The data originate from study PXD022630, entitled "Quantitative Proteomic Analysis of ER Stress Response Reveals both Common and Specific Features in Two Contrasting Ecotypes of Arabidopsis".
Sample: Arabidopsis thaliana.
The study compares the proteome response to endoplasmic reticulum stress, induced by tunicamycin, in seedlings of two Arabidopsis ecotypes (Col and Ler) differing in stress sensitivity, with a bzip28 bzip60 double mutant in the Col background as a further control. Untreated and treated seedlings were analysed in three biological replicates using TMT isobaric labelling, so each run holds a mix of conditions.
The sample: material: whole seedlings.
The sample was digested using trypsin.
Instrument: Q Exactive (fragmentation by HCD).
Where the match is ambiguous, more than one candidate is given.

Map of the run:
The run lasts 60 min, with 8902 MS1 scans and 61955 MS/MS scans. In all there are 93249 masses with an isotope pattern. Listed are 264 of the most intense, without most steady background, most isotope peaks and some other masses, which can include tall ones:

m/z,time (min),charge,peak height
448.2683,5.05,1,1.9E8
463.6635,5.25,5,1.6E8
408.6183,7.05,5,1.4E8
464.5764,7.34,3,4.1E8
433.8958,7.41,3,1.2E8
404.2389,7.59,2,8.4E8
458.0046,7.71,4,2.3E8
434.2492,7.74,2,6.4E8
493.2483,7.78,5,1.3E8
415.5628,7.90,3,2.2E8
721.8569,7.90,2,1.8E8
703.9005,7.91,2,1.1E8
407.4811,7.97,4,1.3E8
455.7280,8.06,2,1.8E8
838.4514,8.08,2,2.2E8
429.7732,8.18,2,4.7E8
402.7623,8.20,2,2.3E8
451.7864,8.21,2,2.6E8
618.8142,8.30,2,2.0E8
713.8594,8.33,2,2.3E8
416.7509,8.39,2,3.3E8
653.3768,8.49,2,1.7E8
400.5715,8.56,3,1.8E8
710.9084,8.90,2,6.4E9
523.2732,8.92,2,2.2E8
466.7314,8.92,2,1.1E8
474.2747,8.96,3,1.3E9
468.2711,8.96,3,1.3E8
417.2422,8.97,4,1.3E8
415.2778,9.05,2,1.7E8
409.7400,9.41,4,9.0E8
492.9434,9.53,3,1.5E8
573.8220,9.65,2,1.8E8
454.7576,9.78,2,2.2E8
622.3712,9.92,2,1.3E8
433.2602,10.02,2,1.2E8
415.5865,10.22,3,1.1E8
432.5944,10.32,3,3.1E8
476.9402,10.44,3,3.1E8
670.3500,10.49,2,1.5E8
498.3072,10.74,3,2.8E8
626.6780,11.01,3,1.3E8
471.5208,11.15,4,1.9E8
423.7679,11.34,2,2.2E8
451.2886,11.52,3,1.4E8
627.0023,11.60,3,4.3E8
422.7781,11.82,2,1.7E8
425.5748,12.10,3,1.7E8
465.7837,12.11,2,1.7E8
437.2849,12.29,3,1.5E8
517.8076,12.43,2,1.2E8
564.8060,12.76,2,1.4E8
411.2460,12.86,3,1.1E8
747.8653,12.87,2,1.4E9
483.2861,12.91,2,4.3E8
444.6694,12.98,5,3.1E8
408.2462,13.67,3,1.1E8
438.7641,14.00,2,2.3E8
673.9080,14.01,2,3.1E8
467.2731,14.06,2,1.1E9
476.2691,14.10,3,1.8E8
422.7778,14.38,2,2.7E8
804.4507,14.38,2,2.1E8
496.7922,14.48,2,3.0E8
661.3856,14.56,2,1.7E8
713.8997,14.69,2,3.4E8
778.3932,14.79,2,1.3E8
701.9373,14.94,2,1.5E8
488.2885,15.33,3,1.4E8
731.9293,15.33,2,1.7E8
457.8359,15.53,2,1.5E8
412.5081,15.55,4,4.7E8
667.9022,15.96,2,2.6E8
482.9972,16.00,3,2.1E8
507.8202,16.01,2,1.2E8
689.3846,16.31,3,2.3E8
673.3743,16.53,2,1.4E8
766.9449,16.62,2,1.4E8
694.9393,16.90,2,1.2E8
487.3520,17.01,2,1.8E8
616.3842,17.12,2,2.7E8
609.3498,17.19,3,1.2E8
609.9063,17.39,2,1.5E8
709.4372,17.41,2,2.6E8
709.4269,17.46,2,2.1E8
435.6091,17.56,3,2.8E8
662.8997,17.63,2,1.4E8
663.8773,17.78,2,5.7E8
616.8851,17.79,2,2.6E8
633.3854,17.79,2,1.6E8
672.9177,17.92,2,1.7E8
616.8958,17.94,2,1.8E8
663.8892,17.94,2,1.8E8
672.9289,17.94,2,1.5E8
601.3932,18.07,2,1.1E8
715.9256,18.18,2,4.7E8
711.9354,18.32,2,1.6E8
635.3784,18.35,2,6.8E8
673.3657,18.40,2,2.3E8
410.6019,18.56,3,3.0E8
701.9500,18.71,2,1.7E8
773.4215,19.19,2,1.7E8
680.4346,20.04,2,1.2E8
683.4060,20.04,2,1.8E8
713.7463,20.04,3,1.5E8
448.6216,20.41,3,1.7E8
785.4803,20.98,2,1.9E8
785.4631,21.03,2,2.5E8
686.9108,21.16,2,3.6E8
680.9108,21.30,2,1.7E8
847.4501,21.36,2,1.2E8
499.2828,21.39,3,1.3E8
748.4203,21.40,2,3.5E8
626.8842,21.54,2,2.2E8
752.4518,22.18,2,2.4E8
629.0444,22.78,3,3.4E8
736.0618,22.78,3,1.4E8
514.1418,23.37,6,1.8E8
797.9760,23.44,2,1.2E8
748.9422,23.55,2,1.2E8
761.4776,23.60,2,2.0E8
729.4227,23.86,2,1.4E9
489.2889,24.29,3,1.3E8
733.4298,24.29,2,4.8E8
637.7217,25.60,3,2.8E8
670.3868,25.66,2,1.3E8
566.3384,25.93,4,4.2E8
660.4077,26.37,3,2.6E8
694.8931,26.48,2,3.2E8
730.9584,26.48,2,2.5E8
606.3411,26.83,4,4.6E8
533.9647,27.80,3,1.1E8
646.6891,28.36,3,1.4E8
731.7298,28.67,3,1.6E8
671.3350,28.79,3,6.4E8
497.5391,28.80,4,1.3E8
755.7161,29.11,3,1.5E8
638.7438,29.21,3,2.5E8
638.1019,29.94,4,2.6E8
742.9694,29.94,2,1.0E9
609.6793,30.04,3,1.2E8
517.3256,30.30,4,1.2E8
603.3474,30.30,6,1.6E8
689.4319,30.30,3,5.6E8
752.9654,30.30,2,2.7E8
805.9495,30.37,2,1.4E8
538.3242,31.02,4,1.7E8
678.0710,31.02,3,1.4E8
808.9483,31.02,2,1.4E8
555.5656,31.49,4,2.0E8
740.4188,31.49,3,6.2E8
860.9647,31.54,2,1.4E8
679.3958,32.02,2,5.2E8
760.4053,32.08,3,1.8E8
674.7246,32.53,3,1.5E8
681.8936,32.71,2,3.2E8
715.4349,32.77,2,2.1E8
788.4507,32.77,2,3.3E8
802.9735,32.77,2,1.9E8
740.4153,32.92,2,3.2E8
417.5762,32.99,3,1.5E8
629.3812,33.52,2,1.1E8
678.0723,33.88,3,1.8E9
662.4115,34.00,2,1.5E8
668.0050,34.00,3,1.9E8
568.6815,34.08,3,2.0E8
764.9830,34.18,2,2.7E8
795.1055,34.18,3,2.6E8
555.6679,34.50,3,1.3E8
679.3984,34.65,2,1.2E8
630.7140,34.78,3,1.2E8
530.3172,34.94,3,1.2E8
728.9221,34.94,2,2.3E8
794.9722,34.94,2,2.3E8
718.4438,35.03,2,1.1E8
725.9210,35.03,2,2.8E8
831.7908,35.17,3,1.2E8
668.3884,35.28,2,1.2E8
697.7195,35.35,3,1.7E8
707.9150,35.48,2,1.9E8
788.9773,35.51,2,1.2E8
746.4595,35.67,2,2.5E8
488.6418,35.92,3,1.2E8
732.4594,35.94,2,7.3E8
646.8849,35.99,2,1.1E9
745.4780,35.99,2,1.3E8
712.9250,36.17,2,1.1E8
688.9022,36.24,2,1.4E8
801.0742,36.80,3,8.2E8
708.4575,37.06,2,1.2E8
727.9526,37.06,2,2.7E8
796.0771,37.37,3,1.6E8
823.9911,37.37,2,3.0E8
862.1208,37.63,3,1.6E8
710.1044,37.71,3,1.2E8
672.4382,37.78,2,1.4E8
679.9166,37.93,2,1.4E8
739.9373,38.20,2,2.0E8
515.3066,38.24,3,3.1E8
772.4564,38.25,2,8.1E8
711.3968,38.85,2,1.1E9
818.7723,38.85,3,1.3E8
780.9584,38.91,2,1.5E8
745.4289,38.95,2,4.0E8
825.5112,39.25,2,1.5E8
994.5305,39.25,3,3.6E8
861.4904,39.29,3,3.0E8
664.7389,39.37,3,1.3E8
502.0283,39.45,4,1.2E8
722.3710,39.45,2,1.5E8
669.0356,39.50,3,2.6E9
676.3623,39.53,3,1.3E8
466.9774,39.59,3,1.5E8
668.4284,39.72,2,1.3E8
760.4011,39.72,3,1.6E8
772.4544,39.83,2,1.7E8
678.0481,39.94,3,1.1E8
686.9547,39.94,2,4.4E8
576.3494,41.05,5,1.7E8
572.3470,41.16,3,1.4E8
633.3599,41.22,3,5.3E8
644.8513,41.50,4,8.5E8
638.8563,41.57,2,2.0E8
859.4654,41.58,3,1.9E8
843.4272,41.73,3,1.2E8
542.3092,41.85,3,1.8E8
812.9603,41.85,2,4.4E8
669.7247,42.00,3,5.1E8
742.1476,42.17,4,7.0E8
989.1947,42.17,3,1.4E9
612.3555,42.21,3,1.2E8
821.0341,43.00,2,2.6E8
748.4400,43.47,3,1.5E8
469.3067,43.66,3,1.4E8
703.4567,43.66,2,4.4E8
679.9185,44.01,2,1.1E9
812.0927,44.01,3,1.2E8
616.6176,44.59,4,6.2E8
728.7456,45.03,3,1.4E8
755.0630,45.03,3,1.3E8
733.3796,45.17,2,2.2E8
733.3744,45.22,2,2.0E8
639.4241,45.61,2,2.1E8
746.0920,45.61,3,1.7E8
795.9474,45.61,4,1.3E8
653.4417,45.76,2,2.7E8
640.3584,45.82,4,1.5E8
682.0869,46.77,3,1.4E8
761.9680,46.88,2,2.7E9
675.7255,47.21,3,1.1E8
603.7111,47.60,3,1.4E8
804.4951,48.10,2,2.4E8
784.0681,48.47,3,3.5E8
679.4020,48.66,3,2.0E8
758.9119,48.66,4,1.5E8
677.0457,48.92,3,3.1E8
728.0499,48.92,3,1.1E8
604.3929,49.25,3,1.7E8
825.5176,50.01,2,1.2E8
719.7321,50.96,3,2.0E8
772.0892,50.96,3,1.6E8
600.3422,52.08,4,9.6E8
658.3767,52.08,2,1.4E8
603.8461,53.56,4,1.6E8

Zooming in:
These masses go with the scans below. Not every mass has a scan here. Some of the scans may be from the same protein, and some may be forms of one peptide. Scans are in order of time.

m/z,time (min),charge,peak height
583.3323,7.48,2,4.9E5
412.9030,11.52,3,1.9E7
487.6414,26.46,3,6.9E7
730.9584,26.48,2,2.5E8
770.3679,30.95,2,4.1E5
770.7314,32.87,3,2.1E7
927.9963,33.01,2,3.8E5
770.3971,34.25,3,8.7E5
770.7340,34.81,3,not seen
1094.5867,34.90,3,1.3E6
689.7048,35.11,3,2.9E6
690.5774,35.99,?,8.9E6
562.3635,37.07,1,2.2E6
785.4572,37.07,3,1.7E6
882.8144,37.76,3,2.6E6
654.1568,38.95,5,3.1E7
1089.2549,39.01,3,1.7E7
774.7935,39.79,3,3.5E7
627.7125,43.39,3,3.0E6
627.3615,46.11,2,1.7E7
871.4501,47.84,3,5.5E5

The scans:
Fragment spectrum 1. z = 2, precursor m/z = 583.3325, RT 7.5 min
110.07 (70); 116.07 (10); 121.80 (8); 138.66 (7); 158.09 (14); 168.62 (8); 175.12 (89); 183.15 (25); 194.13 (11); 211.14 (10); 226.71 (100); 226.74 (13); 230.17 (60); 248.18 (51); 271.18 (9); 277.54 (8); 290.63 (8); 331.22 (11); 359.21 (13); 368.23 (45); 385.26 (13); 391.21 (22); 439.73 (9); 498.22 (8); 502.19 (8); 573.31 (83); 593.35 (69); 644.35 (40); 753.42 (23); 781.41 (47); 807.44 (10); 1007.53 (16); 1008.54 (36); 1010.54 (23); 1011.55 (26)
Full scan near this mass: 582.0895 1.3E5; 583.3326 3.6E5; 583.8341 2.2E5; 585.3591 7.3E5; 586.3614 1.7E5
Assigned peaks: 110.07 -> immonium H, 158.09 -> y1-NH3, 175.12 -> y1, 183.15 -> internal-PI-CO, 211.14 -> internal-PI, 230.17 -> whole tag, 271.18 -> y2-NH3, 331.22 -> a1, 359.21 -> b1, 368.23 -> y3-NH3, 385.26 -> y3, 391.21 -> b5++, 439.73 -> b6++, 573.31 -> b3, 593.35 -> y5, 644.35 -> b4, 753.42 -> a5, 781.41 -> b5, 807.44 -> y7
Candidate: [+229.1629]-EVDAHPIR, 50%; [+229.1629]-EVDAHPLR, 35%
These differ only by I and L, which have the same mass.
Source protein: Elongation factor 2 (LOS1, Q9ASR1)

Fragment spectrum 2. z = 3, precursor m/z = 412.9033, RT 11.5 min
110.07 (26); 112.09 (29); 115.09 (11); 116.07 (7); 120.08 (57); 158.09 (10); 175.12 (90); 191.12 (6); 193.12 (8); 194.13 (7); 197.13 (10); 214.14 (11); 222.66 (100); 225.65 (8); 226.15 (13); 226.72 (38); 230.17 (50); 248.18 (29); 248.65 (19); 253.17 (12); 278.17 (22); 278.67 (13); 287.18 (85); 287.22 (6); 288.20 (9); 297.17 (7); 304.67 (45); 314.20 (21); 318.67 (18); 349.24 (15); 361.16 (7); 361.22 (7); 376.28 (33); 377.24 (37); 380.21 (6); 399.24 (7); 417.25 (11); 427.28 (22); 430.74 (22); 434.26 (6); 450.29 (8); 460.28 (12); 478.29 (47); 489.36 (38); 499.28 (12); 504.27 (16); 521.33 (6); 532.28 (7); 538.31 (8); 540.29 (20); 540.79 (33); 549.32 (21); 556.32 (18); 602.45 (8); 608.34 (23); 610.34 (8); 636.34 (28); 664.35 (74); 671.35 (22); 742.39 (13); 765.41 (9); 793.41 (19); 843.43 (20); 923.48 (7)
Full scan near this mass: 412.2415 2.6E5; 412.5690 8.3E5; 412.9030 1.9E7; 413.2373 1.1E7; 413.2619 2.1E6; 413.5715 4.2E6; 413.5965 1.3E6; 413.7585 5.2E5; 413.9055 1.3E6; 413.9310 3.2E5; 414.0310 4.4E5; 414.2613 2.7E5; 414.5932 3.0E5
Assigned peaks: 112.09 -> immonium R-NH3, 120.08 -> immonium F, 158.09 -> y1-NH3, 175.12 -> y1, 214.14 -> y3-NH3++, 222.66 -> y3++, 230.17 -> whole tag, 278.17 -> y4-H2O++, 278.67 -> y4-NH3++, 287.18 -> y4++, 314.20 -> y2-NH3, 349.24 -> a1, 377.24 -> b1, 380.21 -> y6++, 399.24 -> internal-ELR, 427.28 -> y3-NH3, 430.74 -> y7++, 450.29 -> a2, 460.28 -> b2-H2O, 478.29 -> b2, 521.33 -> a3, 549.32 -> b3, 556.32 -> y4-NH3, 664.35 -> b4, 671.35 -> y5-NH3, 742.39 -> y6-NH3, 765.41 -> a5, 793.41 -> b5, 843.43 -> y7-NH3
Candidate: [+229.1629]-FTADELRR, 99%
Source protein: Elongation factor 2 (LOS1, Q9ASR1)

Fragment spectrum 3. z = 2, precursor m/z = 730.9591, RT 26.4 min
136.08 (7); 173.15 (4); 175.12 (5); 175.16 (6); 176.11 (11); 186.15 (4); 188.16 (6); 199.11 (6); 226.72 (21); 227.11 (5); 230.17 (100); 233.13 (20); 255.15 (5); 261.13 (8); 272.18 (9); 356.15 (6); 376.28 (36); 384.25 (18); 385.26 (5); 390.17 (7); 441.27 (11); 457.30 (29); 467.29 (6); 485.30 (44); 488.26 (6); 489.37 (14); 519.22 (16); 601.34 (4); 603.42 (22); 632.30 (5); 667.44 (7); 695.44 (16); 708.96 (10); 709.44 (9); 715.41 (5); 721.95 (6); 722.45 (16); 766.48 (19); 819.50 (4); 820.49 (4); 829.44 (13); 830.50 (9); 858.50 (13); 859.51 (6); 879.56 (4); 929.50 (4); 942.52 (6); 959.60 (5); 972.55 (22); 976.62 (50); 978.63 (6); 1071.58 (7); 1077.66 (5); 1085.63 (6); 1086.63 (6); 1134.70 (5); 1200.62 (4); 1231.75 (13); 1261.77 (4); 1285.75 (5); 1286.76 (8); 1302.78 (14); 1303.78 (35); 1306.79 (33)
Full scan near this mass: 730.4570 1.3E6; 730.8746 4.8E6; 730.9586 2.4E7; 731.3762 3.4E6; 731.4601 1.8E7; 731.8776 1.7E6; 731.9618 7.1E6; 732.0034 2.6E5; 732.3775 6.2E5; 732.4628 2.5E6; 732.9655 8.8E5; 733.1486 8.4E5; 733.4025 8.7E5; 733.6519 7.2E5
Assigned peaks: 136.08 -> immonium Y, 199.11 -> internal-TP, 230.17 -> whole tag, 376.28 -> y1, 384.25 -> b2, 385.26 -> b2 isotope, 457.30 -> a3, 467.29 -> b3-H2O, 485.30 -> b3, 488.26 -> internal-PLYN, 489.37 -> y2, 601.34 -> internal-PLYNI, 603.42 -> y3, 667.44 -> a5, 695.44 -> b5, 721.95 -> prec-H2O++, 722.45 -> prec-NH3++, 766.48 -> y4, 858.50 -> b6, 879.56 -> y5, 959.60 -> y6-NH3, 972.55 -> b7, 976.62 -> y6, 1077.66 -> y7, 1085.63 -> b8, 1086.63 -> b8 isotope, 1134.70 -> y8
Candidate: [+229.1629]-PGTPLYNIK[+229.1629], 99%
Source protein: Elongation factor 2 (LOS1, Q9ASR1)

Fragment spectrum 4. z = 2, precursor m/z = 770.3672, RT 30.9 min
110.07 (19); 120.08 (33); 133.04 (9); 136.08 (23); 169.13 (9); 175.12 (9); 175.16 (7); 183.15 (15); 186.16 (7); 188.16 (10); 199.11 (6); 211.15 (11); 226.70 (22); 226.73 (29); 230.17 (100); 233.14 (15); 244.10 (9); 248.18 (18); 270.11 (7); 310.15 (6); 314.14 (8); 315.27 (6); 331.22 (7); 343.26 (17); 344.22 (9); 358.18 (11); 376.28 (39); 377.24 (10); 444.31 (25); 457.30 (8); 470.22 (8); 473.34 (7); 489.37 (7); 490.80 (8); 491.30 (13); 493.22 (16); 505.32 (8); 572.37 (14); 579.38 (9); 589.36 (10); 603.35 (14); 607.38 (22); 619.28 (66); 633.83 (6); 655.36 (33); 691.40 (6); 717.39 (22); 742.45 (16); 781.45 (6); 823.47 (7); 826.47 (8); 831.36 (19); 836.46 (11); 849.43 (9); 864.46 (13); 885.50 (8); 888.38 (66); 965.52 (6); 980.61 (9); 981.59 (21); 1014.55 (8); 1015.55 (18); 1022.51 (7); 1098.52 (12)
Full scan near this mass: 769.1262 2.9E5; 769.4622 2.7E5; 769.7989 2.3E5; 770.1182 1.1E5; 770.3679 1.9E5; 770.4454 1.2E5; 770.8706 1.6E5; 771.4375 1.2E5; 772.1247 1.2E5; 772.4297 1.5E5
Assigned peaks: 133.04 -> immonium C(cam), 136.08 -> immonium Y, 230.17 -> whole tag, 344.22 -> b1, 619.28 -> b3, 831.36 -> b5, 888.38 -> b6, 1098.52 -> b8
Candidate: [+229.1629]-NC[+57.0215]DPDGPLM[+15.9949]LY, 99%
Source protein: Elongation factor 2 (LOS1, Q9ASR1) (or a close relative)

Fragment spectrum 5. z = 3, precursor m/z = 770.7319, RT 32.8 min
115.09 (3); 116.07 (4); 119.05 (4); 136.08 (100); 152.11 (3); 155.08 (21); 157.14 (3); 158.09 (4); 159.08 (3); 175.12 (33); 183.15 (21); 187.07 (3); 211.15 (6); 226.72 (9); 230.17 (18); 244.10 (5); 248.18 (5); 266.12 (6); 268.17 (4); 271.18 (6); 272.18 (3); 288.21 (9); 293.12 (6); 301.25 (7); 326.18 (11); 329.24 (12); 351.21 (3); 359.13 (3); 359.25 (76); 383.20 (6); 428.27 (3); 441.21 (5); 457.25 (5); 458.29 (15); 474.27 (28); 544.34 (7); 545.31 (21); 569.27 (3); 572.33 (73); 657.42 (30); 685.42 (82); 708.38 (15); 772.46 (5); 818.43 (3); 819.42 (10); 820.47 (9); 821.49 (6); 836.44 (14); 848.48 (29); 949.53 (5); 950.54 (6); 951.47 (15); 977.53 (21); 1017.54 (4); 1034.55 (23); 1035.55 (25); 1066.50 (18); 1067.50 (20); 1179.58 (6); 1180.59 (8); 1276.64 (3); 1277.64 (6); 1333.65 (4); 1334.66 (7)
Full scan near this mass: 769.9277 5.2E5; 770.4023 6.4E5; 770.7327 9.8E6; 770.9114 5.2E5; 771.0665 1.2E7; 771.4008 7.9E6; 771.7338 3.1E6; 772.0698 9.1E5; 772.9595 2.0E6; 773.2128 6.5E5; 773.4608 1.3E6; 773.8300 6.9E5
Assigned peaks: 136.08 -> immonium Y, 155.08 -> internal-GP, 158.09 -> y1-NH3, 159.08 -> internal-EG-CO, 175.12 -> y1, 183.15 -> internal-PL-CO, 187.07 -> internal-EG, 211.15 -> internal-PL, 230.17 -> whole tag, 244.10 -> internal-EN, 268.17 -> internal-GPL, 271.18 -> y2-NH3, 288.21 -> y2, 293.12 -> internal-YE, 301.25 -> a1, 326.18 -> internal-PLD, 329.24 -> b1, 359.13 -> internal-DDQ, 359.25 -> y3, 383.20 -> internal-GPLD, 441.21 -> internal-PLDD, 457.25 -> y4-NH3, 458.29 -> b2, 474.27 -> y4, 544.34 -> a3, 545.31 -> y5, 569.27 -> internal-PLDDQ, 572.33 -> b3, 657.42 -> a4, 685.42 -> b4, 708.38 -> y6, 819.42 -> y7-NH3, 836.44 -> y7, 848.48 -> b5, 949.53 -> a6, 950.54 -> a6 isotope, 951.47 -> y8, 977.53 -> b6, 1034.55 -> b7, 1035.55 -> b7 isotope, 1066.50 -> y9, 1067.50 -> y9 isotope, 1179.58 -> y10, 1180.59 -> y10 isotope, 1276.64 -> y11, 1333.65 -> y12
Candidate: [+229.1629]-VENLYEGPLDDQYAN[+0.9840]AIR, 99%
Source protein: Elongation factor 2 (LOS1, Q9ASR1)

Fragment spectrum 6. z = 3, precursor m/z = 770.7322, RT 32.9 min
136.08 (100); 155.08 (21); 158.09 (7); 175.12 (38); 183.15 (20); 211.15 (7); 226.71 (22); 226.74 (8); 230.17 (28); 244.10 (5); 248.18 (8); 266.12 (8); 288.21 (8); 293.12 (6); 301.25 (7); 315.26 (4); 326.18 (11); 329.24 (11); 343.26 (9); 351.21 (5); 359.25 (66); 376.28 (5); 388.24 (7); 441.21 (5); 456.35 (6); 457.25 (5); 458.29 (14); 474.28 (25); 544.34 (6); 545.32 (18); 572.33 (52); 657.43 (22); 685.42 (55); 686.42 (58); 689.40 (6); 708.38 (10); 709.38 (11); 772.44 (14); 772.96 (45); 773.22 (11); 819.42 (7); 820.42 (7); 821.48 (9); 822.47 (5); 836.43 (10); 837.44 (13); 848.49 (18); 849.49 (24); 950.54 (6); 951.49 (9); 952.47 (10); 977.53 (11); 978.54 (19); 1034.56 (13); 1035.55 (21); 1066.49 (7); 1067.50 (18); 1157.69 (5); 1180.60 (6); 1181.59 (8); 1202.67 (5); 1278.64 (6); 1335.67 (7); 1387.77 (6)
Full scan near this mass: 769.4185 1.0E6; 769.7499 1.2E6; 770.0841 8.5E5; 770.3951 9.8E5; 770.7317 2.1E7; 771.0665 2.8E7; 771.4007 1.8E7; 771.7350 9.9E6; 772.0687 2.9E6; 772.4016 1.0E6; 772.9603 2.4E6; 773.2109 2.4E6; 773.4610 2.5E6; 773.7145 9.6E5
Same precursor as scan 5 and at about the same time. Shared peaks include that scan's y1, y2, y3, y4, y5, y6, y7 and y9.
Assigned peaks: 136.08 -> immonium Y, 155.08 -> internal-GP, 158.09 -> y1-NH3, 175.12 -> y1, 183.15 -> internal-PL-CO, 211.15 -> internal-PL, 230.17 -> whole tag, 244.10 -> internal-EN, 288.21 -> y2, 293.12 -> internal-YE, 301.25 -> a1, 326.18 -> internal-PLD, 329.24 -> b1, 359.25 -> y3, 441.21 -> internal-PLDD, 457.25 -> y4-NH3, 458.29 -> b2, 474.28 -> y4, 544.34 -> a3, 545.32 -> y5, 572.33 -> b3, 657.43 -> a4, 685.42 -> b4, 708.38 -> y6, 819.42 -> y7-NH3, 820.42 -> y7-NH3 isotope, 836.43 -> y7, 848.49 -> b5, 977.53 -> b6, 1034.56 -> b7, 1066.49 -> y9
Candidate: [+229.1629]-VENLYEGPLDDQYAN[+0.9840]AIR, 99%
Source protein: Elongation factor 2 (LOS1, Q9ASR1)

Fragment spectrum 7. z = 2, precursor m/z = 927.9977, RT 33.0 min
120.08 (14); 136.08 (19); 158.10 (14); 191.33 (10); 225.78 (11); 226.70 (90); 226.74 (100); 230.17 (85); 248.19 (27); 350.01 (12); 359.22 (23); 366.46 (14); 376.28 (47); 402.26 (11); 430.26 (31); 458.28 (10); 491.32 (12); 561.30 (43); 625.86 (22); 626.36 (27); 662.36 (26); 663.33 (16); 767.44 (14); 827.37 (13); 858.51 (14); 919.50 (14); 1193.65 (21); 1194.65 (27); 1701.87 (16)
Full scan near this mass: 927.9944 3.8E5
Assigned peaks: 120.08 -> immonium F, 230.17 -> whole tag, 359.22 -> b1, 376.28 -> y1, 402.26 -> a2, 430.26 -> b2, 491.32 -> y2, 561.30 -> b3, 662.36 -> b4, 767.44 -> y4, 919.50 -> prec-NH3++, 1193.65 -> y8, 1194.65 -> y8 isotope
Candidate: [+229.1629]-EAMTPLSEFEDK[+229.1629], 99%
Source protein: Elongation factor 2 (LOS1, Q9ASR1)

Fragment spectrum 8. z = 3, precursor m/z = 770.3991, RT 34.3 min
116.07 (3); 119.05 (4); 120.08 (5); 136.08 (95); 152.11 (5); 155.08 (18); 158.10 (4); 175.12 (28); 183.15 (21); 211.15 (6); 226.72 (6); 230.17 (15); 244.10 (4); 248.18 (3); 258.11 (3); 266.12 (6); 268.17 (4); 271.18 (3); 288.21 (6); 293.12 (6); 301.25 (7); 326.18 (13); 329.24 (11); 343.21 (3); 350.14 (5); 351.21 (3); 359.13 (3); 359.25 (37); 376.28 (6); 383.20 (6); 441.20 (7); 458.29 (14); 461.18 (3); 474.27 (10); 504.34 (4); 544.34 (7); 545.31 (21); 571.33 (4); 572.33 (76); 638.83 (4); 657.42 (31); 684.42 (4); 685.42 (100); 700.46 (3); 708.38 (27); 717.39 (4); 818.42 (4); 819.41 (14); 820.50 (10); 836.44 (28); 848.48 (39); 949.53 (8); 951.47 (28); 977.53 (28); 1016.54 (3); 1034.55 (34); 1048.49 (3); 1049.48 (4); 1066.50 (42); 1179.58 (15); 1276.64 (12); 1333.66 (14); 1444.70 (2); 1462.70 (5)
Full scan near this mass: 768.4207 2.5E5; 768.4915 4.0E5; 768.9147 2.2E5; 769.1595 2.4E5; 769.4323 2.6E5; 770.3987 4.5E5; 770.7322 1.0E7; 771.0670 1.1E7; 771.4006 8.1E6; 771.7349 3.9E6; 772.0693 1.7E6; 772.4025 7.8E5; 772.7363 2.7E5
Relative to scan 5, this peptide measures about 1.00 Da lighter. Recurring here: scan 5's b3, b4, b5, b6, b7, y1, y2 and y3.
Assigned peaks: 136.08 -> immonium Y, 155.08 -> internal-GP, 158.10 -> y1-NH3, 175.12 -> y1, 183.15 -> internal-PL-CO, 211.15 -> internal-PL, 230.17 -> whole tag, 244.10 -> internal-EN, 268.17 -> internal-GPL, 271.18 -> y2-NH3, 288.21 -> y2, 293.12 -> internal-YE, 301.25 -> a1, 326.18 -> internal-PLD, 329.24 -> b1, 350.14 -> internal-YEG, 359.13 -> internal-DDQ, 359.25 -> y3, 383.20 -> internal-GPLD, 441.20 -> internal-PLDD, 458.29 -> b2, 572.33 -> b3, 657.42 -> a4, 685.42 -> b4, 820.50 -> a5, 848.48 -> b5, 949.53 -> a6, 977.53 -> b6, 1016.54 -> b7-H2O, 1034.55 -> b7, 1048.49 -> y9-NH3, 1444.70 -> y13-NH3
Candidate: [+229.1629]-VENLYEGPLDDQYANAIR, 99%
Source protein: Elongation factor 2 (LOS1, Q9ASR1)

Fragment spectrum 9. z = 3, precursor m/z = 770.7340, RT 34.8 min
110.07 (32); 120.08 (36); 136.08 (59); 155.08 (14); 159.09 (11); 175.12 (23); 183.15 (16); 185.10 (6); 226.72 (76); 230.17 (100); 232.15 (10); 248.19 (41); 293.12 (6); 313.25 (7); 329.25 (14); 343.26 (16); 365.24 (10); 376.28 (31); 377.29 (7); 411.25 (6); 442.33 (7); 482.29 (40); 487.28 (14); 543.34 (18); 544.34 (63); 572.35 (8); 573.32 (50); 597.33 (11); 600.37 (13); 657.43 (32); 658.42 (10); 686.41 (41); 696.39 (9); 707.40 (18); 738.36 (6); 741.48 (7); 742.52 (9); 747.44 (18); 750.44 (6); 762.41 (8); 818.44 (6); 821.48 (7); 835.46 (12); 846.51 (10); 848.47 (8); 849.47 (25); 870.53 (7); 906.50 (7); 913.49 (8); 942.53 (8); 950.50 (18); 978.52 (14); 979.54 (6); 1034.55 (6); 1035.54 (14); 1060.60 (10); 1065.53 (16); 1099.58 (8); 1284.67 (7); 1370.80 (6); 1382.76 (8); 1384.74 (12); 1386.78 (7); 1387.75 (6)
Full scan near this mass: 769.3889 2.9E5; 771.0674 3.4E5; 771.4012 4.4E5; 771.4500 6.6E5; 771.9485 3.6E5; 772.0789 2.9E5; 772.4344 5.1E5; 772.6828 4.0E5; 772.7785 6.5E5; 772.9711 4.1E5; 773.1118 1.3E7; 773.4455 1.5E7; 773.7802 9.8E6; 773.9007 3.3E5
Against scan 8, this peptide measures about 1.00 Da heavier. The peaks in common include that scan's b1 and y1. Moved by the same mass: scan 8's b5 to 849.47, b6 to 978.52, b7 to 1035.54.
Assigned peaks: 136.08 -> immonium Y, 175.12 -> y1, 230.17 -> whole tag, 329.25 -> b1, 544.34 -> y5, 573.32 -> b3, 658.42 -> a4, 686.41 -> b4, 707.40 -> y6, 818.44 -> y7-NH3, 821.48 -> a5, 835.46 -> y7, 849.47 -> b5, 950.50 -> y8, 978.52 -> b6, 979.54 -> b6 isotope, 1035.54 -> b7, 1065.53 -> y9
Candidate: [+229.1629]-VEN[+0.9840]LYEGPLDDQYANAIR, 98%
Source protein: Elongation factor 2 (LOS1, Q9ASR1)

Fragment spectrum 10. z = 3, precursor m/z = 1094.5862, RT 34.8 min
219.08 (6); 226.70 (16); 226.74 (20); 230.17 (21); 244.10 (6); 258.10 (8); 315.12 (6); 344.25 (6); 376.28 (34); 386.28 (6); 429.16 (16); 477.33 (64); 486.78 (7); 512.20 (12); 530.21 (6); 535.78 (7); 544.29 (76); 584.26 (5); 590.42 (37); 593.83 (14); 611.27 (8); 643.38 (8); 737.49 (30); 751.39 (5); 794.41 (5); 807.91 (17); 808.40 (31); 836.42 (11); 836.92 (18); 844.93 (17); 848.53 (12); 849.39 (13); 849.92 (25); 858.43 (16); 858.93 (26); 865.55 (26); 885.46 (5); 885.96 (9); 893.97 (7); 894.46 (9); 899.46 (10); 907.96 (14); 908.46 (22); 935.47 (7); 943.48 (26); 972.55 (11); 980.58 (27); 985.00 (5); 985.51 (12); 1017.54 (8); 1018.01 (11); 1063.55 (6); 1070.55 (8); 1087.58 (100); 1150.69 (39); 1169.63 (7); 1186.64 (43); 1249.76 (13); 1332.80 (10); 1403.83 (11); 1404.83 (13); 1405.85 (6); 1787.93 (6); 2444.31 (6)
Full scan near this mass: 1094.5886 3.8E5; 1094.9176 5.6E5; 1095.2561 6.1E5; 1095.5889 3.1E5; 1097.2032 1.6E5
Assigned peaks: 219.08 -> internal-AM[+15.9949], 230.17 -> whole tag, 244.10 -> internal-DQ, 258.10 -> internal-PC[+57.0215], 315.12 -> internal-PC[+57.0215]G, 376.28 -> y1, 386.28 -> b1, 429.16 -> internal-PC[+57.0215]GN, 477.33 -> y2, 486.78 -> b6++, 530.21 -> internal-PC[+57.0215]GNT, 535.78 -> b7-NH3++, 544.29 -> b7++, 590.42 -> y3, 593.83 -> b8++, 643.38 -> b3, 737.49 -> y4, 807.91 -> b12++, 808.40 -> b12++ isotope, 848.53 -> y5-NH3, 849.92 -> b13-NH3++, 858.43 -> b13++, 858.93 -> b13++ isotope, 865.55 -> y5, 907.96 -> b14++, 908.46 -> b14++ isotope, 943.48 -> b15++, 972.55 -> b6, 980.58 -> y6, 1070.55 -> b7-NH3, 1087.58 -> b7, 1150.69 -> y8, 1169.63 -> b8-NH3, 1186.64 -> b8, 1249.76 -> y9, 1332.80 -> y10-CH4SO, 1403.83 -> y11-CH4SO, 1404.83 -> y11-CH4SO isotope, 1405.85 -> y11-CH4SO 2nd isotope
Candidate: [+229.1629]-RQETVEDVPC[+57.0215]GNTVAM[+15.9949]VGLDQFITK[+229.1629], 99%
Source protein: Elongation factor 2 (LOS1, Q9ASR1)

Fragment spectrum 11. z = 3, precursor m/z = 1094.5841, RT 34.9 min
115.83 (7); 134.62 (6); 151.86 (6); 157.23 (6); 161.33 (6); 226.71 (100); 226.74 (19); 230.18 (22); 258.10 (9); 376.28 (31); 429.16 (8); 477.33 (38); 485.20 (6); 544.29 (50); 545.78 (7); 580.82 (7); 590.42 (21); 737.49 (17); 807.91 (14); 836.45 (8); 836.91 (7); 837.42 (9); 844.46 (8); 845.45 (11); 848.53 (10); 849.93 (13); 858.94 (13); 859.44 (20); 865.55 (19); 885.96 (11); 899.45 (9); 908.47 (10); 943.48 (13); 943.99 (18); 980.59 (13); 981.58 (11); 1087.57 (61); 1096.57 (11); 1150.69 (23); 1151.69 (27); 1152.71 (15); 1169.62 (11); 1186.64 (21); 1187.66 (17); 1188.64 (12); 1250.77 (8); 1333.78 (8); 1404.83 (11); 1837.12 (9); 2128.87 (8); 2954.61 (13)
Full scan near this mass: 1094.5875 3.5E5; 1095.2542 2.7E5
The same precursor as scan 10 and at about the same time. The peaks in common include that scan's b15++, y1, y2, y3, y4, y5, y6 and y8.
Assigned peaks: 230.18 -> whole tag, 258.10 -> internal-PC[+57.0215], 376.28 -> y1, 429.16 -> internal-PC[+57.0215]GN, 477.33 -> y2, 544.29 -> b7++, 590.42 -> y3, 737.49 -> y4, 807.91 -> b12++, 848.53 -> y5-NH3, 849.93 -> b13-NH3++, 865.55 -> y5, 899.45 -> b14-NH3++, 943.48 -> b15++, 943.99 -> b15++ isotope, 980.59 -> y6, 1087.57 -> b7, 1150.69 -> y8, 1151.69 -> y8 isotope, 1152.71 -> y8 2nd isotope, 1169.62 -> b8-NH3, 1186.64 -> b8, 1187.66 -> b8 isotope
Candidate: [+229.1629]-RQETVEDVPC[+57.0215]GNTVAM[+15.9949]VGLDQFITK[+229.1629], 90%
Source protein: Elongation factor 2 (LOS1, Q9ASR1)

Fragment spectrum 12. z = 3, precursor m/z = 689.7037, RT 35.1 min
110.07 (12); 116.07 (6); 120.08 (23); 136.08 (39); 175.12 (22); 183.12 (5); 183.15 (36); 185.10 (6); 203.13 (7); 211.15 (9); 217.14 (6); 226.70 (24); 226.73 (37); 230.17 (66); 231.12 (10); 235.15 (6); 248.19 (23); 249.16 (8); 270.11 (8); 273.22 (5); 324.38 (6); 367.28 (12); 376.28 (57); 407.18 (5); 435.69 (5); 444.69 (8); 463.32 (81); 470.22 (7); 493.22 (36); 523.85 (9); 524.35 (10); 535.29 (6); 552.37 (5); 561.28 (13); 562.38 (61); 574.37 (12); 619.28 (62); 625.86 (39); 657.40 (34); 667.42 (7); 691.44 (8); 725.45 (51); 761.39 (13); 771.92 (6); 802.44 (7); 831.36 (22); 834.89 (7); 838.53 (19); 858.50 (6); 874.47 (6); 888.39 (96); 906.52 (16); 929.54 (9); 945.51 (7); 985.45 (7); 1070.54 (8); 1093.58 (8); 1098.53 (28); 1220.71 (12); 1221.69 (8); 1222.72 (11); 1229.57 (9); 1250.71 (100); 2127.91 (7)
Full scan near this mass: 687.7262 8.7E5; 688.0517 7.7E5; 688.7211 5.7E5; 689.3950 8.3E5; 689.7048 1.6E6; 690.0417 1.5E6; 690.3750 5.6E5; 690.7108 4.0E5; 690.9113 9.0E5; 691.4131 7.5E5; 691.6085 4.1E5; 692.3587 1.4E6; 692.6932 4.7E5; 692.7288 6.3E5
Compared with scan 4, this peptide measures about 527.37 Da heavier. The peaks in common include scan 4's b3, b5, b6 and b8.
Assigned peaks: 136.08 -> immonium Y, 183.15 -> internal-PL-CO, 211.15 -> internal-PL, 230.17 -> whole tag, 270.11 -> internal-PDG, 376.28 -> y1, 463.32 -> y2, 562.38 -> y3, 619.28 -> b3, 725.45 -> y4, 831.36 -> b5, 838.53 -> y5, 888.39 -> b6, 985.45 -> b7, 1070.54 -> a8, 1098.53 -> b8, 1229.57 -> b9
Candidate: [+229.1629]-NC[+57.0215]DPDGPLMLYVSK[+229.1629], 99%
Source protein: Elongation factor 2 (LOS1, Q9ASR1) (or a close relative)

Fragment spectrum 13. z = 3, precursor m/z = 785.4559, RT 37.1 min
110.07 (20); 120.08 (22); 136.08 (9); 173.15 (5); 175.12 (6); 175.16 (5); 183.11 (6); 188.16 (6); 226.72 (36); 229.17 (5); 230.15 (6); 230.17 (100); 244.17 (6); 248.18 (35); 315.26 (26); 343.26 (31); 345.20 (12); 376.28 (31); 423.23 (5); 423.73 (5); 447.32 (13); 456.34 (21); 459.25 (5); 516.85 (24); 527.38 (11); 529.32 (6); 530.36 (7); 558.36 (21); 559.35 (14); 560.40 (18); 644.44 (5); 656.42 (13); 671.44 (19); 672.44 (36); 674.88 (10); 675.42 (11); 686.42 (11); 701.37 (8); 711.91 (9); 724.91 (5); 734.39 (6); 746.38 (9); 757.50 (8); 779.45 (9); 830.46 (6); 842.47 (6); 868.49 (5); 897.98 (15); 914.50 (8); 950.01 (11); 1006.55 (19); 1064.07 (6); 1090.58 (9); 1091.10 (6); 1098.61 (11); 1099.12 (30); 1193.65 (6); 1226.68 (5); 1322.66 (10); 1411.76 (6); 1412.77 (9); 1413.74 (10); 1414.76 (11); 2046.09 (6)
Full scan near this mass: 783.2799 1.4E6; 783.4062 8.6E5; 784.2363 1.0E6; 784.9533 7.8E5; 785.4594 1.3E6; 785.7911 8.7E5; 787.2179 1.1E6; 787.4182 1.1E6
Assigned peaks: 120.08 -> immonium F, 230.17 -> whole tag, 315.26 -> a1, 343.26 -> b1, 376.28 -> y1, 447.32 -> y2, 456.34 -> b2, 516.85 -> y5++, 527.38 -> b3, 560.40 -> y3, 656.42 -> b4, 674.88 -> y7-NH3++, 711.91 -> y8++, 779.45 -> prec-H2O+++, 897.98 -> b11++, 914.50 -> y11++, 950.01 -> y12++, 1006.55 -> y13++, 1322.66 -> b9
Candidate: [+229.1629]-ILAEEFGW[+31.9898]DK[+229.1629]DLAK[+229.1629], 85%
Source protein: Elongation factor 2 (LOS1, Q9ASR1)

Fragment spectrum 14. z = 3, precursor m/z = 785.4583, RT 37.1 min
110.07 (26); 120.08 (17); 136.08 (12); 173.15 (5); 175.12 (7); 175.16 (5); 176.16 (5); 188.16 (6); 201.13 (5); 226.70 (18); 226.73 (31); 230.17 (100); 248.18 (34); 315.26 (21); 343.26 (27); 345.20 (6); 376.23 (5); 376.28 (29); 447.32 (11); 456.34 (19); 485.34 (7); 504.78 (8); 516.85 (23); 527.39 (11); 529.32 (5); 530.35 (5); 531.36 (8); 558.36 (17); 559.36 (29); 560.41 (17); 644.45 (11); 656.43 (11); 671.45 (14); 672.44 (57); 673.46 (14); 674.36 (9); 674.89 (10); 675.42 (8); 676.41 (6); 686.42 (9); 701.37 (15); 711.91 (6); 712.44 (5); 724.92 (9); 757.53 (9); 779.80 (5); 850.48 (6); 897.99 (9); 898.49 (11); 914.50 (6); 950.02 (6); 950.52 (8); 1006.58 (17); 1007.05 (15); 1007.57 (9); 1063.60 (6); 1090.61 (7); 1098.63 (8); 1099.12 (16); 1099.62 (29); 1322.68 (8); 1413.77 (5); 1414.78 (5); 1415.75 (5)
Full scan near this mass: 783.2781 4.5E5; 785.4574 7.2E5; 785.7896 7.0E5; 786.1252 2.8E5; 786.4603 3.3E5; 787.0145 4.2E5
Same precursor as scan 13 and at about the same time. The peaks in common include scan 13's b11++, y1, y2, y3, y5++, y8++, y11++ and y12++.
Assigned peaks: 120.08 -> immonium F, 230.17 -> whole tag, 315.26 -> a1, 343.26 -> b1, 376.28 -> y1, 447.32 -> y2, 456.34 -> b2, 516.85 -> y5++, 527.39 -> b3, 560.41 -> y3, 656.43 -> b4, 674.89 -> y7-NH3++, 711.91 -> y8++, 779.80 -> prec-NH3+++, 897.99 -> b11++, 898.49 -> b11++ isotope, 914.50 -> y11++, 950.02 -> y12++, 950.52 -> y12++ isotope, 1006.58 -> y13++, 1322.68 -> b9
Candidate: [+229.1629]-ILAEEFGW[+31.9898]DK[+229.1629]DLAK[+229.1629], 85%
Source protein: Elongation factor 2 (LOS1, Q9ASR1)

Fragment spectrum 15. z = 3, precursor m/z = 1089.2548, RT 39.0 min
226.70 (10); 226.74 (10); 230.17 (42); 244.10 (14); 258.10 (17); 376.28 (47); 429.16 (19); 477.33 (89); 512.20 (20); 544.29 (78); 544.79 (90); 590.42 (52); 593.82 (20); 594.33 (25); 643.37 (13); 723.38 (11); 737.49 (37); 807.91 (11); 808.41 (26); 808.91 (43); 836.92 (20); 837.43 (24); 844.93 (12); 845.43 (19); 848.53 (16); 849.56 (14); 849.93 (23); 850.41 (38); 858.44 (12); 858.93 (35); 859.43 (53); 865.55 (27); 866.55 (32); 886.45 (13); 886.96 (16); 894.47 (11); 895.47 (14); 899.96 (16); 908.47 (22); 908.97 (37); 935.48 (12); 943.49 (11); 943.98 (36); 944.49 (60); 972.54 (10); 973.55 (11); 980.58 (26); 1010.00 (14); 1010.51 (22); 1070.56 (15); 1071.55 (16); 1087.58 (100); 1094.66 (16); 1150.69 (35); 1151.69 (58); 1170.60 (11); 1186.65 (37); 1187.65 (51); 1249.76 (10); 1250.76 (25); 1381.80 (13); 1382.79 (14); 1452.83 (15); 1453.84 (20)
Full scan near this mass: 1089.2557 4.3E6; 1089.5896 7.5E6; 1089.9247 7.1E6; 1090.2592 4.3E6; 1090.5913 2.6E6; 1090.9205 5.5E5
Relative to scan 11, the neutral mass is about 15.99 Da lighter. Shared peaks include that scan's b15++, y1, y2, y3, y4, y5, y6 and y8.
Assigned peaks: 230.17 -> whole tag, 376.28 -> y1, 429.16 -> internal-PC[+57.0215]GN, 477.33 -> y2, 544.29 -> b7++, 544.79 -> b7++ isotope, 590.42 -> y3, 593.82 -> b8++, 594.33 -> b8++ isotope, 737.49 -> y4, 807.91 -> b12++, 848.53 -> y5-NH3, 849.93 -> b13-NH3++, 850.41 -> b13-NH3++ isotope, 865.55 -> y5, 943.49 -> b15++, 972.54 -> b6, 973.55 -> b6 isotope, 980.58 -> y6, 1070.56 -> b7-NH3, 1071.55 -> b7-NH3 isotope, 1087.58 -> b7, 1150.69 -> y8, 1186.65 -> b8, 1187.65 -> b8 isotope, 1249.76 -> y9
Candidate: [+229.1629]-RQETVEDVPC[+57.0215]GNTVAMVGLDQFITK[+229.1629], 99%
Source protein: Elongation factor 2 (LOS1, Q9ASR1)

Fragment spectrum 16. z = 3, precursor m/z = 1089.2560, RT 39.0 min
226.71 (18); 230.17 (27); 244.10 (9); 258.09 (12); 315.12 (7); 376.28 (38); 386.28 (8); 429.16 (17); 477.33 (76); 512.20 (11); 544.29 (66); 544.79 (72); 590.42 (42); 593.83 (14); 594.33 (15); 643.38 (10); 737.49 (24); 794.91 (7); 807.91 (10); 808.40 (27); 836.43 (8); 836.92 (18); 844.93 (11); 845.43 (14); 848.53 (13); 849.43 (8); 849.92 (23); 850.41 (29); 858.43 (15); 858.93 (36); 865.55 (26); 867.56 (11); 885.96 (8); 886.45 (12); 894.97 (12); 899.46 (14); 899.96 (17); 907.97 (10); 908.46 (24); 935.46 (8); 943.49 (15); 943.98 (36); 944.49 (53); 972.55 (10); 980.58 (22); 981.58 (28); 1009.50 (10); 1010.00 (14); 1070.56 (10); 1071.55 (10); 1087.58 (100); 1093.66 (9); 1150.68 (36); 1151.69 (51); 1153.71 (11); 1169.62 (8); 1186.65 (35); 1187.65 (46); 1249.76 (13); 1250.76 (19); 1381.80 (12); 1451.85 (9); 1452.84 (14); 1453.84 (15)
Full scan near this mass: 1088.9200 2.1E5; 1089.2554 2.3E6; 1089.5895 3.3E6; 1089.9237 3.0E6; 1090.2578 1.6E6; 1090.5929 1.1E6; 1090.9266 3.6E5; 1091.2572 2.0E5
Same precursor as scan 15 and at about the same time. Shared peaks include that scan's y1, y2, y3, y4, y5, y6, y8 and y9.
Assigned peaks: 230.17 -> whole tag, 244.10 -> internal-DQ, 258.09 -> internal-PC[+57.0215], 315.12 -> internal-PC[+57.0215]G, 376.28 -> y1, 386.28 -> b1, 429.16 -> internal-PC[+57.0215]GN, 477.33 -> y2, 544.29 -> b7++, 544.79 -> b7++ isotope, 590.42 -> y3, 593.83 -> b8++, 594.33 -> b8++ isotope, 643.38 -> b3, 737.49 -> y4, 807.91 -> b12++, 848.53 -> y5-NH3, 849.43 -> b13-H2O++, 849.92 -> b13-NH3++, 850.41 -> b13-NH3++ isotope, 858.43 -> b13++, 865.55 -> y5, 899.46 -> b14-NH3++, 899.96 -> b14-NH3++ isotope, 907.97 -> b14++, 943.49 -> b15++, 972.55 -> b6, 980.58 -> y6, 1070.56 -> b7-NH3, 1071.55 -> b7-NH3 isotope, 1087.58 -> b7, 1093.66 -> y7, 1150.68 -> y8, 1151.69 -> y8 isotope, 1169.62 -> b8-NH3, 1186.65 -> b8, 1187.65 -> b8 isotope, 1249.76 -> y9, 1250.76 -> y9 isotope, 1451.85 -> y11, 1452.84 -> y11 isotope, 1453.84 -> y11 2nd isotope
Candidate: [+229.1629]-RQETVEDVPC[+57.0215]GNTVAMVGLDQFITK[+229.1629], 99%
Source protein: Elongation factor 2 (LOS1, Q9ASR1)

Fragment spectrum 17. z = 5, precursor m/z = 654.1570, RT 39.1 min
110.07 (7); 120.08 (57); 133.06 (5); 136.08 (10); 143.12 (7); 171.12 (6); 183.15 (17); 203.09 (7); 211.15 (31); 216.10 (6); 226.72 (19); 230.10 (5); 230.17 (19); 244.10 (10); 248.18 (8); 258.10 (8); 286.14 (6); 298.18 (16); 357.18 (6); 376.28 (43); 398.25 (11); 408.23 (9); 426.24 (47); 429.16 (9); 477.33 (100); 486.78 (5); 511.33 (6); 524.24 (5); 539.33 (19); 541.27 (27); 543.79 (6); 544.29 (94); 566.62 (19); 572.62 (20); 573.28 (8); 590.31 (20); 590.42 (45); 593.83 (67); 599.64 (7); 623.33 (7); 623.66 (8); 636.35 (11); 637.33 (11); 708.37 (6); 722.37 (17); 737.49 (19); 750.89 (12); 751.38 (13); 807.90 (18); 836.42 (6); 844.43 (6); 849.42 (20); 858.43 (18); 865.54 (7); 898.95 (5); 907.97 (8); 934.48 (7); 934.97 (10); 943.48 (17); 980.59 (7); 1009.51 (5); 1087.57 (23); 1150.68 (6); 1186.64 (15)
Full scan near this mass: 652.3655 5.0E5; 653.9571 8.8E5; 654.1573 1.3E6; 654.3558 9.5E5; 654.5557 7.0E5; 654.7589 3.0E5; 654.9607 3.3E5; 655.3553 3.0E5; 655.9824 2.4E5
Assigned peaks: 120.08 -> immonium F, 143.12 -> internal-VA-CO, 171.12 -> internal-VA, 203.09 -> internal-AM, 216.10 -> internal-NT, 230.10 -> internal-PC[+57.0215]-CO, 230.17 -> whole tag, 244.10 -> internal-DQ, 258.10 -> internal-PC[+57.0215], 286.14 -> internal-GLD, 357.18 -> internal-LDQ, 376.28 -> y1, 429.16 -> internal-PC[+57.0215]GN, 477.33 -> y2, 486.78 -> b6++, 544.29 -> b7++, 590.42 -> y3, 593.83 -> b8++, 722.37 -> b10++, 737.49 -> y4, 750.89 -> b11++, 751.38 -> b11++ isotope, 807.90 -> b12++, 849.42 -> b13-H2O++, 858.43 -> b13++, 865.54 -> y5, 898.95 -> b14-H2O++, 907.97 -> b14++, 934.48 -> b15-H2O++, 934.97 -> b15-NH3++, 943.48 -> b15++, 980.59 -> y6, 1087.57 -> b7, 1150.68 -> y8, 1186.64 -> b8
Candidate: [+229.1629]-RQETVEDVPC[+57.0215]GNTVAMVGLDQFITK[+229.1629] via the M+1 peak, 99%
Source protein: Elongation factor 2 (LOS1, Q9ASR1)

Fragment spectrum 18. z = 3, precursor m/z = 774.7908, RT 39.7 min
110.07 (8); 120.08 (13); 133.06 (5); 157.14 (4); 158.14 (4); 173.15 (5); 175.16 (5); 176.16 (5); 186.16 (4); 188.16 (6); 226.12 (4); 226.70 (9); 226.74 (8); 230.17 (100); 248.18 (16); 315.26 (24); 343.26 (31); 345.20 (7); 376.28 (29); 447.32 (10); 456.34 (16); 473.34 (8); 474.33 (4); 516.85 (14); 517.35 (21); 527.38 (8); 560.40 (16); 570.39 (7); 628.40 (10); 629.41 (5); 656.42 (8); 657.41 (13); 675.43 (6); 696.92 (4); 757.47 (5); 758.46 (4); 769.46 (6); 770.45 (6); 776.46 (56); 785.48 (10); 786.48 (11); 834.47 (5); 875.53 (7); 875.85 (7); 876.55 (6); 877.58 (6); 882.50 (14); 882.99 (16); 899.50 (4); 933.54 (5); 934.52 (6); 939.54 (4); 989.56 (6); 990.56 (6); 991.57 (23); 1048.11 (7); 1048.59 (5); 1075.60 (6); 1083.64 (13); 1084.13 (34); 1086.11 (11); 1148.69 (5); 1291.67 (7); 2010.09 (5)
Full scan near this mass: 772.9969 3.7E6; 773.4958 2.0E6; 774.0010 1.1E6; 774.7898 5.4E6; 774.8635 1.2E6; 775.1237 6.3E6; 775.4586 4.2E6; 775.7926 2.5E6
Relative to scan 13, the neutral mass is about 32.00 Da lighter. Shared peaks include scan 13's b1, b2, b3, b4, y1, y2, y3 and y5++. Shifted by that mass, divided by the ion's charge: scan 13's y13++ to 990.56.
Assigned peaks: 120.08 -> immonium F, 230.17 -> whole tag, 315.26 -> a1, 343.26 -> b1, 376.28 -> y1, 447.32 -> y2, 456.34 -> b2, 516.85 -> y5++, 527.38 -> b3, 560.40 -> y3, 656.42 -> b4, 675.43 -> y4, 757.47 -> a5, 769.46 -> y9++, 785.48 -> b5, 989.56 -> b7, 990.56 -> y13++
Candidate: [+229.1629]-ILAEEFGWDK[+229.1629]DLAK[+229.1629], 99%
Source protein: Elongation factor 2 (LOS1, Q9ASR1)

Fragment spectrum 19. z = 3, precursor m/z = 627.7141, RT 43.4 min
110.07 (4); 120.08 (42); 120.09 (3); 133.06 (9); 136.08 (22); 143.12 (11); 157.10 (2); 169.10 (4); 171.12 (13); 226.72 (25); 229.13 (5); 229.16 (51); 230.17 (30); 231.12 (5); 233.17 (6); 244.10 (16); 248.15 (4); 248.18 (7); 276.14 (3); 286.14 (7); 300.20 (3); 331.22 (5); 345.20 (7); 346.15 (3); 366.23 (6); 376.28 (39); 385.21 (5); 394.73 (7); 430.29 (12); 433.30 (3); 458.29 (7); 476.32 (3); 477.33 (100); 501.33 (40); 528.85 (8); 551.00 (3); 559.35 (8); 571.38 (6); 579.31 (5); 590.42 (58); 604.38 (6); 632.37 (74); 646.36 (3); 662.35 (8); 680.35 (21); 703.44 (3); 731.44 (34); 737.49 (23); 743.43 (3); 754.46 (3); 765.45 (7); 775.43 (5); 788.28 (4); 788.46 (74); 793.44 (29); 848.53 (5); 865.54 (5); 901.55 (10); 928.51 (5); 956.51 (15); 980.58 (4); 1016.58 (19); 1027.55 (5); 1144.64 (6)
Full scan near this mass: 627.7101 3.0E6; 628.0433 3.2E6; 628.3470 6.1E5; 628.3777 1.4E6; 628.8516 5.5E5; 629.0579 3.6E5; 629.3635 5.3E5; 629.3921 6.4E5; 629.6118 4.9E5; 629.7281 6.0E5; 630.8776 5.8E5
Relative to scan 15, this peptide measures about 1384.62 Da lighter. Recurring here: scan 15's y1, y2, y3, y4 and y6.
Assigned peaks: 120.08 -> immonium F, 143.12 -> internal-VA-CO, 157.10 -> internal-VG, 171.12 -> internal-VA, 229.13 -> internal-LD, 230.17 -> whole tag, 231.12 -> internal-MV, 244.10 -> internal-DQ, 248.15 -> internal-QF-CO, 276.14 -> internal-QF, 286.14 -> internal-GLD, 331.22 -> b1, 376.28 -> y1, 385.21 -> internal-VGLD, 430.29 -> b2, 477.33 -> y2, 501.33 -> b3, 590.42 -> y3, 604.38 -> a4, 632.37 -> b4, 703.44 -> a5, 731.44 -> b5, 737.49 -> y4, 788.46 -> b6, 848.53 -> y5-NH3, 901.55 -> b7, 980.58 -> y6, 1016.58 -> b8, 1144.64 -> b9
Candidate: [+229.1629]-TVAMVGLDQFITK[+229.1629], 99%
Source protein: Elongation factor 2 (LOS1, Q9ASR1)

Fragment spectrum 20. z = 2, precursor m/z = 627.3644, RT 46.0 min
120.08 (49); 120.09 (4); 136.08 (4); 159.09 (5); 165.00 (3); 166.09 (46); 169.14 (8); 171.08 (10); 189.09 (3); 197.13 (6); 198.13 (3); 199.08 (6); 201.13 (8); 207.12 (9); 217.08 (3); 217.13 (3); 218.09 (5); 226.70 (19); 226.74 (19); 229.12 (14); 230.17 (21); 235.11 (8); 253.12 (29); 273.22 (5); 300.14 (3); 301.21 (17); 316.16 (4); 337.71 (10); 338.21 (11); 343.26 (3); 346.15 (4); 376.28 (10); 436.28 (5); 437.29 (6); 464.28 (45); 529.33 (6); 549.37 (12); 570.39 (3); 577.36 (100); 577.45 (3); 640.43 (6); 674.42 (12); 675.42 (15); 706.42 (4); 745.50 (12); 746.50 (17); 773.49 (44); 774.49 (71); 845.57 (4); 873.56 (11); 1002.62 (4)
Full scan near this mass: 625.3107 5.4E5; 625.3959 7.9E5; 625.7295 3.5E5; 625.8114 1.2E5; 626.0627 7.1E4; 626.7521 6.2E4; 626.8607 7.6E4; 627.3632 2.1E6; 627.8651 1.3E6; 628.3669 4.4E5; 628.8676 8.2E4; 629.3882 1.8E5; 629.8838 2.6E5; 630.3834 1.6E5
Assigned peaks: 120.08 -> immonium F, 136.08 -> immonium Y, 166.09 -> y1, 169.14 -> internal-PV-CO, 189.09 -> internal-ES-CO, 197.13 -> internal-PV, 199.08 -> internal-ES-H2O, 201.13 -> internal-VE-CO, 217.08 -> internal-ES, 229.12 -> internal-VE, 230.17 -> whole tag, 235.11 -> y2-H2O, 253.12 -> y2, 273.22 -> a1, 301.21 -> b1, 316.16 -> internal-VES, 436.28 -> a2, 464.28 -> b2, 549.37 -> a3, 577.36 -> b3, 674.42 -> b4, 745.50 -> a5, 773.49 -> b5
Candidate: [+229.1629]-AYLPVVESF, 99%
Source protein: Elongation factor 2 (LOS1, Q9ASR1)

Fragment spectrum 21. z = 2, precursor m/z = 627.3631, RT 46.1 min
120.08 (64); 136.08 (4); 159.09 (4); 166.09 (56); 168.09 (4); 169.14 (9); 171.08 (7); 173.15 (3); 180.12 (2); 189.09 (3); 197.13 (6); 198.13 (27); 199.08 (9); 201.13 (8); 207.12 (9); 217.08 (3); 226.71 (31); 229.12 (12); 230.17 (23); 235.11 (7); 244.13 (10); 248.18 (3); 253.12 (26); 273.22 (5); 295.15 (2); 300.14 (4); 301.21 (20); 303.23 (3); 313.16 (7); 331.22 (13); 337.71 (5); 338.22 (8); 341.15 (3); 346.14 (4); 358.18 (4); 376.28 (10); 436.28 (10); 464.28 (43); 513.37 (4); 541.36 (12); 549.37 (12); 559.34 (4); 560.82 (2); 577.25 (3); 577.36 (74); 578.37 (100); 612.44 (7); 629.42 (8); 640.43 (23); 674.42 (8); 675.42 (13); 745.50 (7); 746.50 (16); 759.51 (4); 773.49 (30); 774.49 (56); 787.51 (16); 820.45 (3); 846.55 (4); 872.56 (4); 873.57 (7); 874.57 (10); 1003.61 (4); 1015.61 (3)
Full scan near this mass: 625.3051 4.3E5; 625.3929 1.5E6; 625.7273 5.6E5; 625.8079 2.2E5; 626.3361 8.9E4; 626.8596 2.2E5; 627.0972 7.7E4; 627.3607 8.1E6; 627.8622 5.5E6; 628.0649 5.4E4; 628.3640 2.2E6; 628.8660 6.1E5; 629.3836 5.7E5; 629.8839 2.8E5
The same precursor as scan 20 and at about the same time. The peaks in common include scan 20's b1, b2, b3, b4, b5, y1 and y2.
Assigned peaks: 120.08 -> immonium F, 136.08 -> immonium Y, 166.09 -> y1, 169.14 -> internal-PV-CO, 189.09 -> internal-ES-CO, 197.13 -> internal-PV, 199.08 -> internal-ES-H2O, 201.13 -> internal-VE-CO, 217.08 -> internal-ES, 229.12 -> internal-VE, 230.17 -> whole tag, 235.11 -> y2-H2O, 253.12 -> y2, 273.22 -> a1, 301.21 -> b1, 436.28 -> a2, 464.28 -> b2, 549.37 -> a3, 577.36 -> b3, 674.42 -> b4, 745.50 -> a5, 773.49 -> b5, 872.56 -> b6
Candidate: [+229.1629]-AYLPVVESF, 99%
Source protein: Elongation factor 2 (LOS1, Q9ASR1)

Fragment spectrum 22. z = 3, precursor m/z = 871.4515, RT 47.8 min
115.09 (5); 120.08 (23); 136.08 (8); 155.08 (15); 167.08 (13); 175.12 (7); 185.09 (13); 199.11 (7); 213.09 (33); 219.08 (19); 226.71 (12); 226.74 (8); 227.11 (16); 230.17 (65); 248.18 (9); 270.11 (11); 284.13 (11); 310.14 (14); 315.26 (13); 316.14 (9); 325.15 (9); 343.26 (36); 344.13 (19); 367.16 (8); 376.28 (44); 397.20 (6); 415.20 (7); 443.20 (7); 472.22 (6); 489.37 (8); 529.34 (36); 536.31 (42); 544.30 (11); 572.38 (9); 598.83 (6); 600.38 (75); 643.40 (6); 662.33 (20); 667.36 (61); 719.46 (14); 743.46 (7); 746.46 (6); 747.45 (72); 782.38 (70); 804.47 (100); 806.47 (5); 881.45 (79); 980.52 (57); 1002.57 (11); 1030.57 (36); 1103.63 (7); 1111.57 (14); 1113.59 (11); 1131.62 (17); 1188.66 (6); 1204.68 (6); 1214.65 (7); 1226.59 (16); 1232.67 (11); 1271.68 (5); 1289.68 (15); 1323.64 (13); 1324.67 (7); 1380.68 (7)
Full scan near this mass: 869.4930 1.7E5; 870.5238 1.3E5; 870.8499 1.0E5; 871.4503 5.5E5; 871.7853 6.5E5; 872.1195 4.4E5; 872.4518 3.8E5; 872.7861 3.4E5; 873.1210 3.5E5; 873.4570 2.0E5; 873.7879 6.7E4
Assigned peaks: 120.08 -> immonium F, 155.08 -> internal-GP, 185.09 -> internal-PN[+0.9840]-CO, 199.11 -> internal-PE-CO, 213.09 -> internal-PN[+0.9840], 227.11 -> internal-PE, 230.17 -> whole tag, 270.11 -> internal-GPN[+0.9840], 284.13 -> internal-GPE, 315.26 -> a1, 343.26 -> b1, 344.13 -> internal-PN[+0.9840]M, 376.28 -> y1, 443.20 -> internal-PN[+0.9840]MV, 529.34 -> b2, 536.31 -> y2, 572.38 -> a3, 600.38 -> b3, 662.33 -> y9++, 667.36 -> y3, 719.46 -> a4, 747.45 -> b4, 782.38 -> y4, 804.47 -> b5, 881.45 -> y5, 980.52 -> y6, 1002.57 -> a7, 1030.57 -> b7, 1103.63 -> a8, 1111.57 -> y7, 1131.62 -> b8, 1204.68 -> a9, 1214.65 -> b9-H2O, 1226.59 -> y8, 1232.67 -> b9, 1271.68 -> b10-H2O, 1289.68 -> b10, 1323.64 -> y9, 1380.68 -> y10
Candidate: [+229.1629]-IWAFGPETTGPN[+0.9840]MVVDMC[+57.0215]K[+229.1629], 98%
Source protein: Elongation factor 2 (LOS1, Q9ASR1)

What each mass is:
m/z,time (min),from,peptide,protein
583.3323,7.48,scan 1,[+229.1629]-EVDAHPIR (I or L uncertain),LOS1
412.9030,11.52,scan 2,[+229.1629]-FTADELRR,LOS1
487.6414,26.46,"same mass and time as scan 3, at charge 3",[+229.1629]-PGTPLYNIK[+229.1629],LOS1
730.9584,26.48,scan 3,[+229.1629]-PGTPLYNIK[+229.1629],LOS1
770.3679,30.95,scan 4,[+229.1629]-NC[+57.0215]DPDGPLM[+15.9949]LY,LOS1 (or a close relative)
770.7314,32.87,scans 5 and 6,[+229.1629]-VENLYEGPLDDQYAN[+0.9840]AIR,LOS1
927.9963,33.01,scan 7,[+229.1629]-EAMTPLSEFEDK[+229.1629],LOS1
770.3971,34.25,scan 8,[+229.1629]-VENLYEGPLDDQYANAIR,LOS1
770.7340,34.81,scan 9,[+229.1629]-VEN[+0.9840]LYEGPLDDQYANAIR,LOS1
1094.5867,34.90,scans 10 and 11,[+229.1629]-RQETVEDVPC[+57.0215]GNTVAM[+15.9949]VGLDQFITK[+229.1629],LOS1
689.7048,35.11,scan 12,[+229.1629]-NC[+57.0215]DPDGPLMLYVSK[+229.1629],LOS1 (or a close relative)
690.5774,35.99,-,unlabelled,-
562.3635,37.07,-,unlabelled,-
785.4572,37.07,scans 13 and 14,[+229.1629]-ILAEEFGW[+31.9898]DK[+229.1629]DLAK[+229.1629],LOS1
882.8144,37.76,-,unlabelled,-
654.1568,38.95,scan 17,[+229.1629]-RQETVEDVPC[+57.0215]GNTVAMVGLDQFITK[+229.1629] via the M+1 peak,LOS1
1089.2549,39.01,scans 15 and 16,[+229.1629]-RQETVEDVPC[+57.0215]GNTVAMVGLDQFITK[+229.1629],LOS1
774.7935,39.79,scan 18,[+229.1629]-ILAEEFGWDK[+229.1629]DLAK[+229.1629],LOS1
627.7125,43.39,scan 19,[+229.1629]-TVAMVGLDQFITK[+229.1629],LOS1
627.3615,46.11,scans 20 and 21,[+229.1629]-AYLPVVESF,LOS1
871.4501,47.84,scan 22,[+229.1629]-IWAFGPETTGPN[+0.9840]MVVDMC[+57.0215]K[+229.1629],LOS1

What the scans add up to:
- Scans 1, 2, 3, 4, 5, 6, 7, 8, 9, 10, 11, 12, 13, 14, 15, 16, 17, 18, 19, 20, 21 and 22: 12 peptides of Elongation factor 2 (LOS1, Q9ASR1). These scans cover residues 4-11, 351-382, 439-463, 472-479, 619-632, 634-652, 762-779 and 831-842 of its 843 residues. 2 of the peptides could also come from a close relative.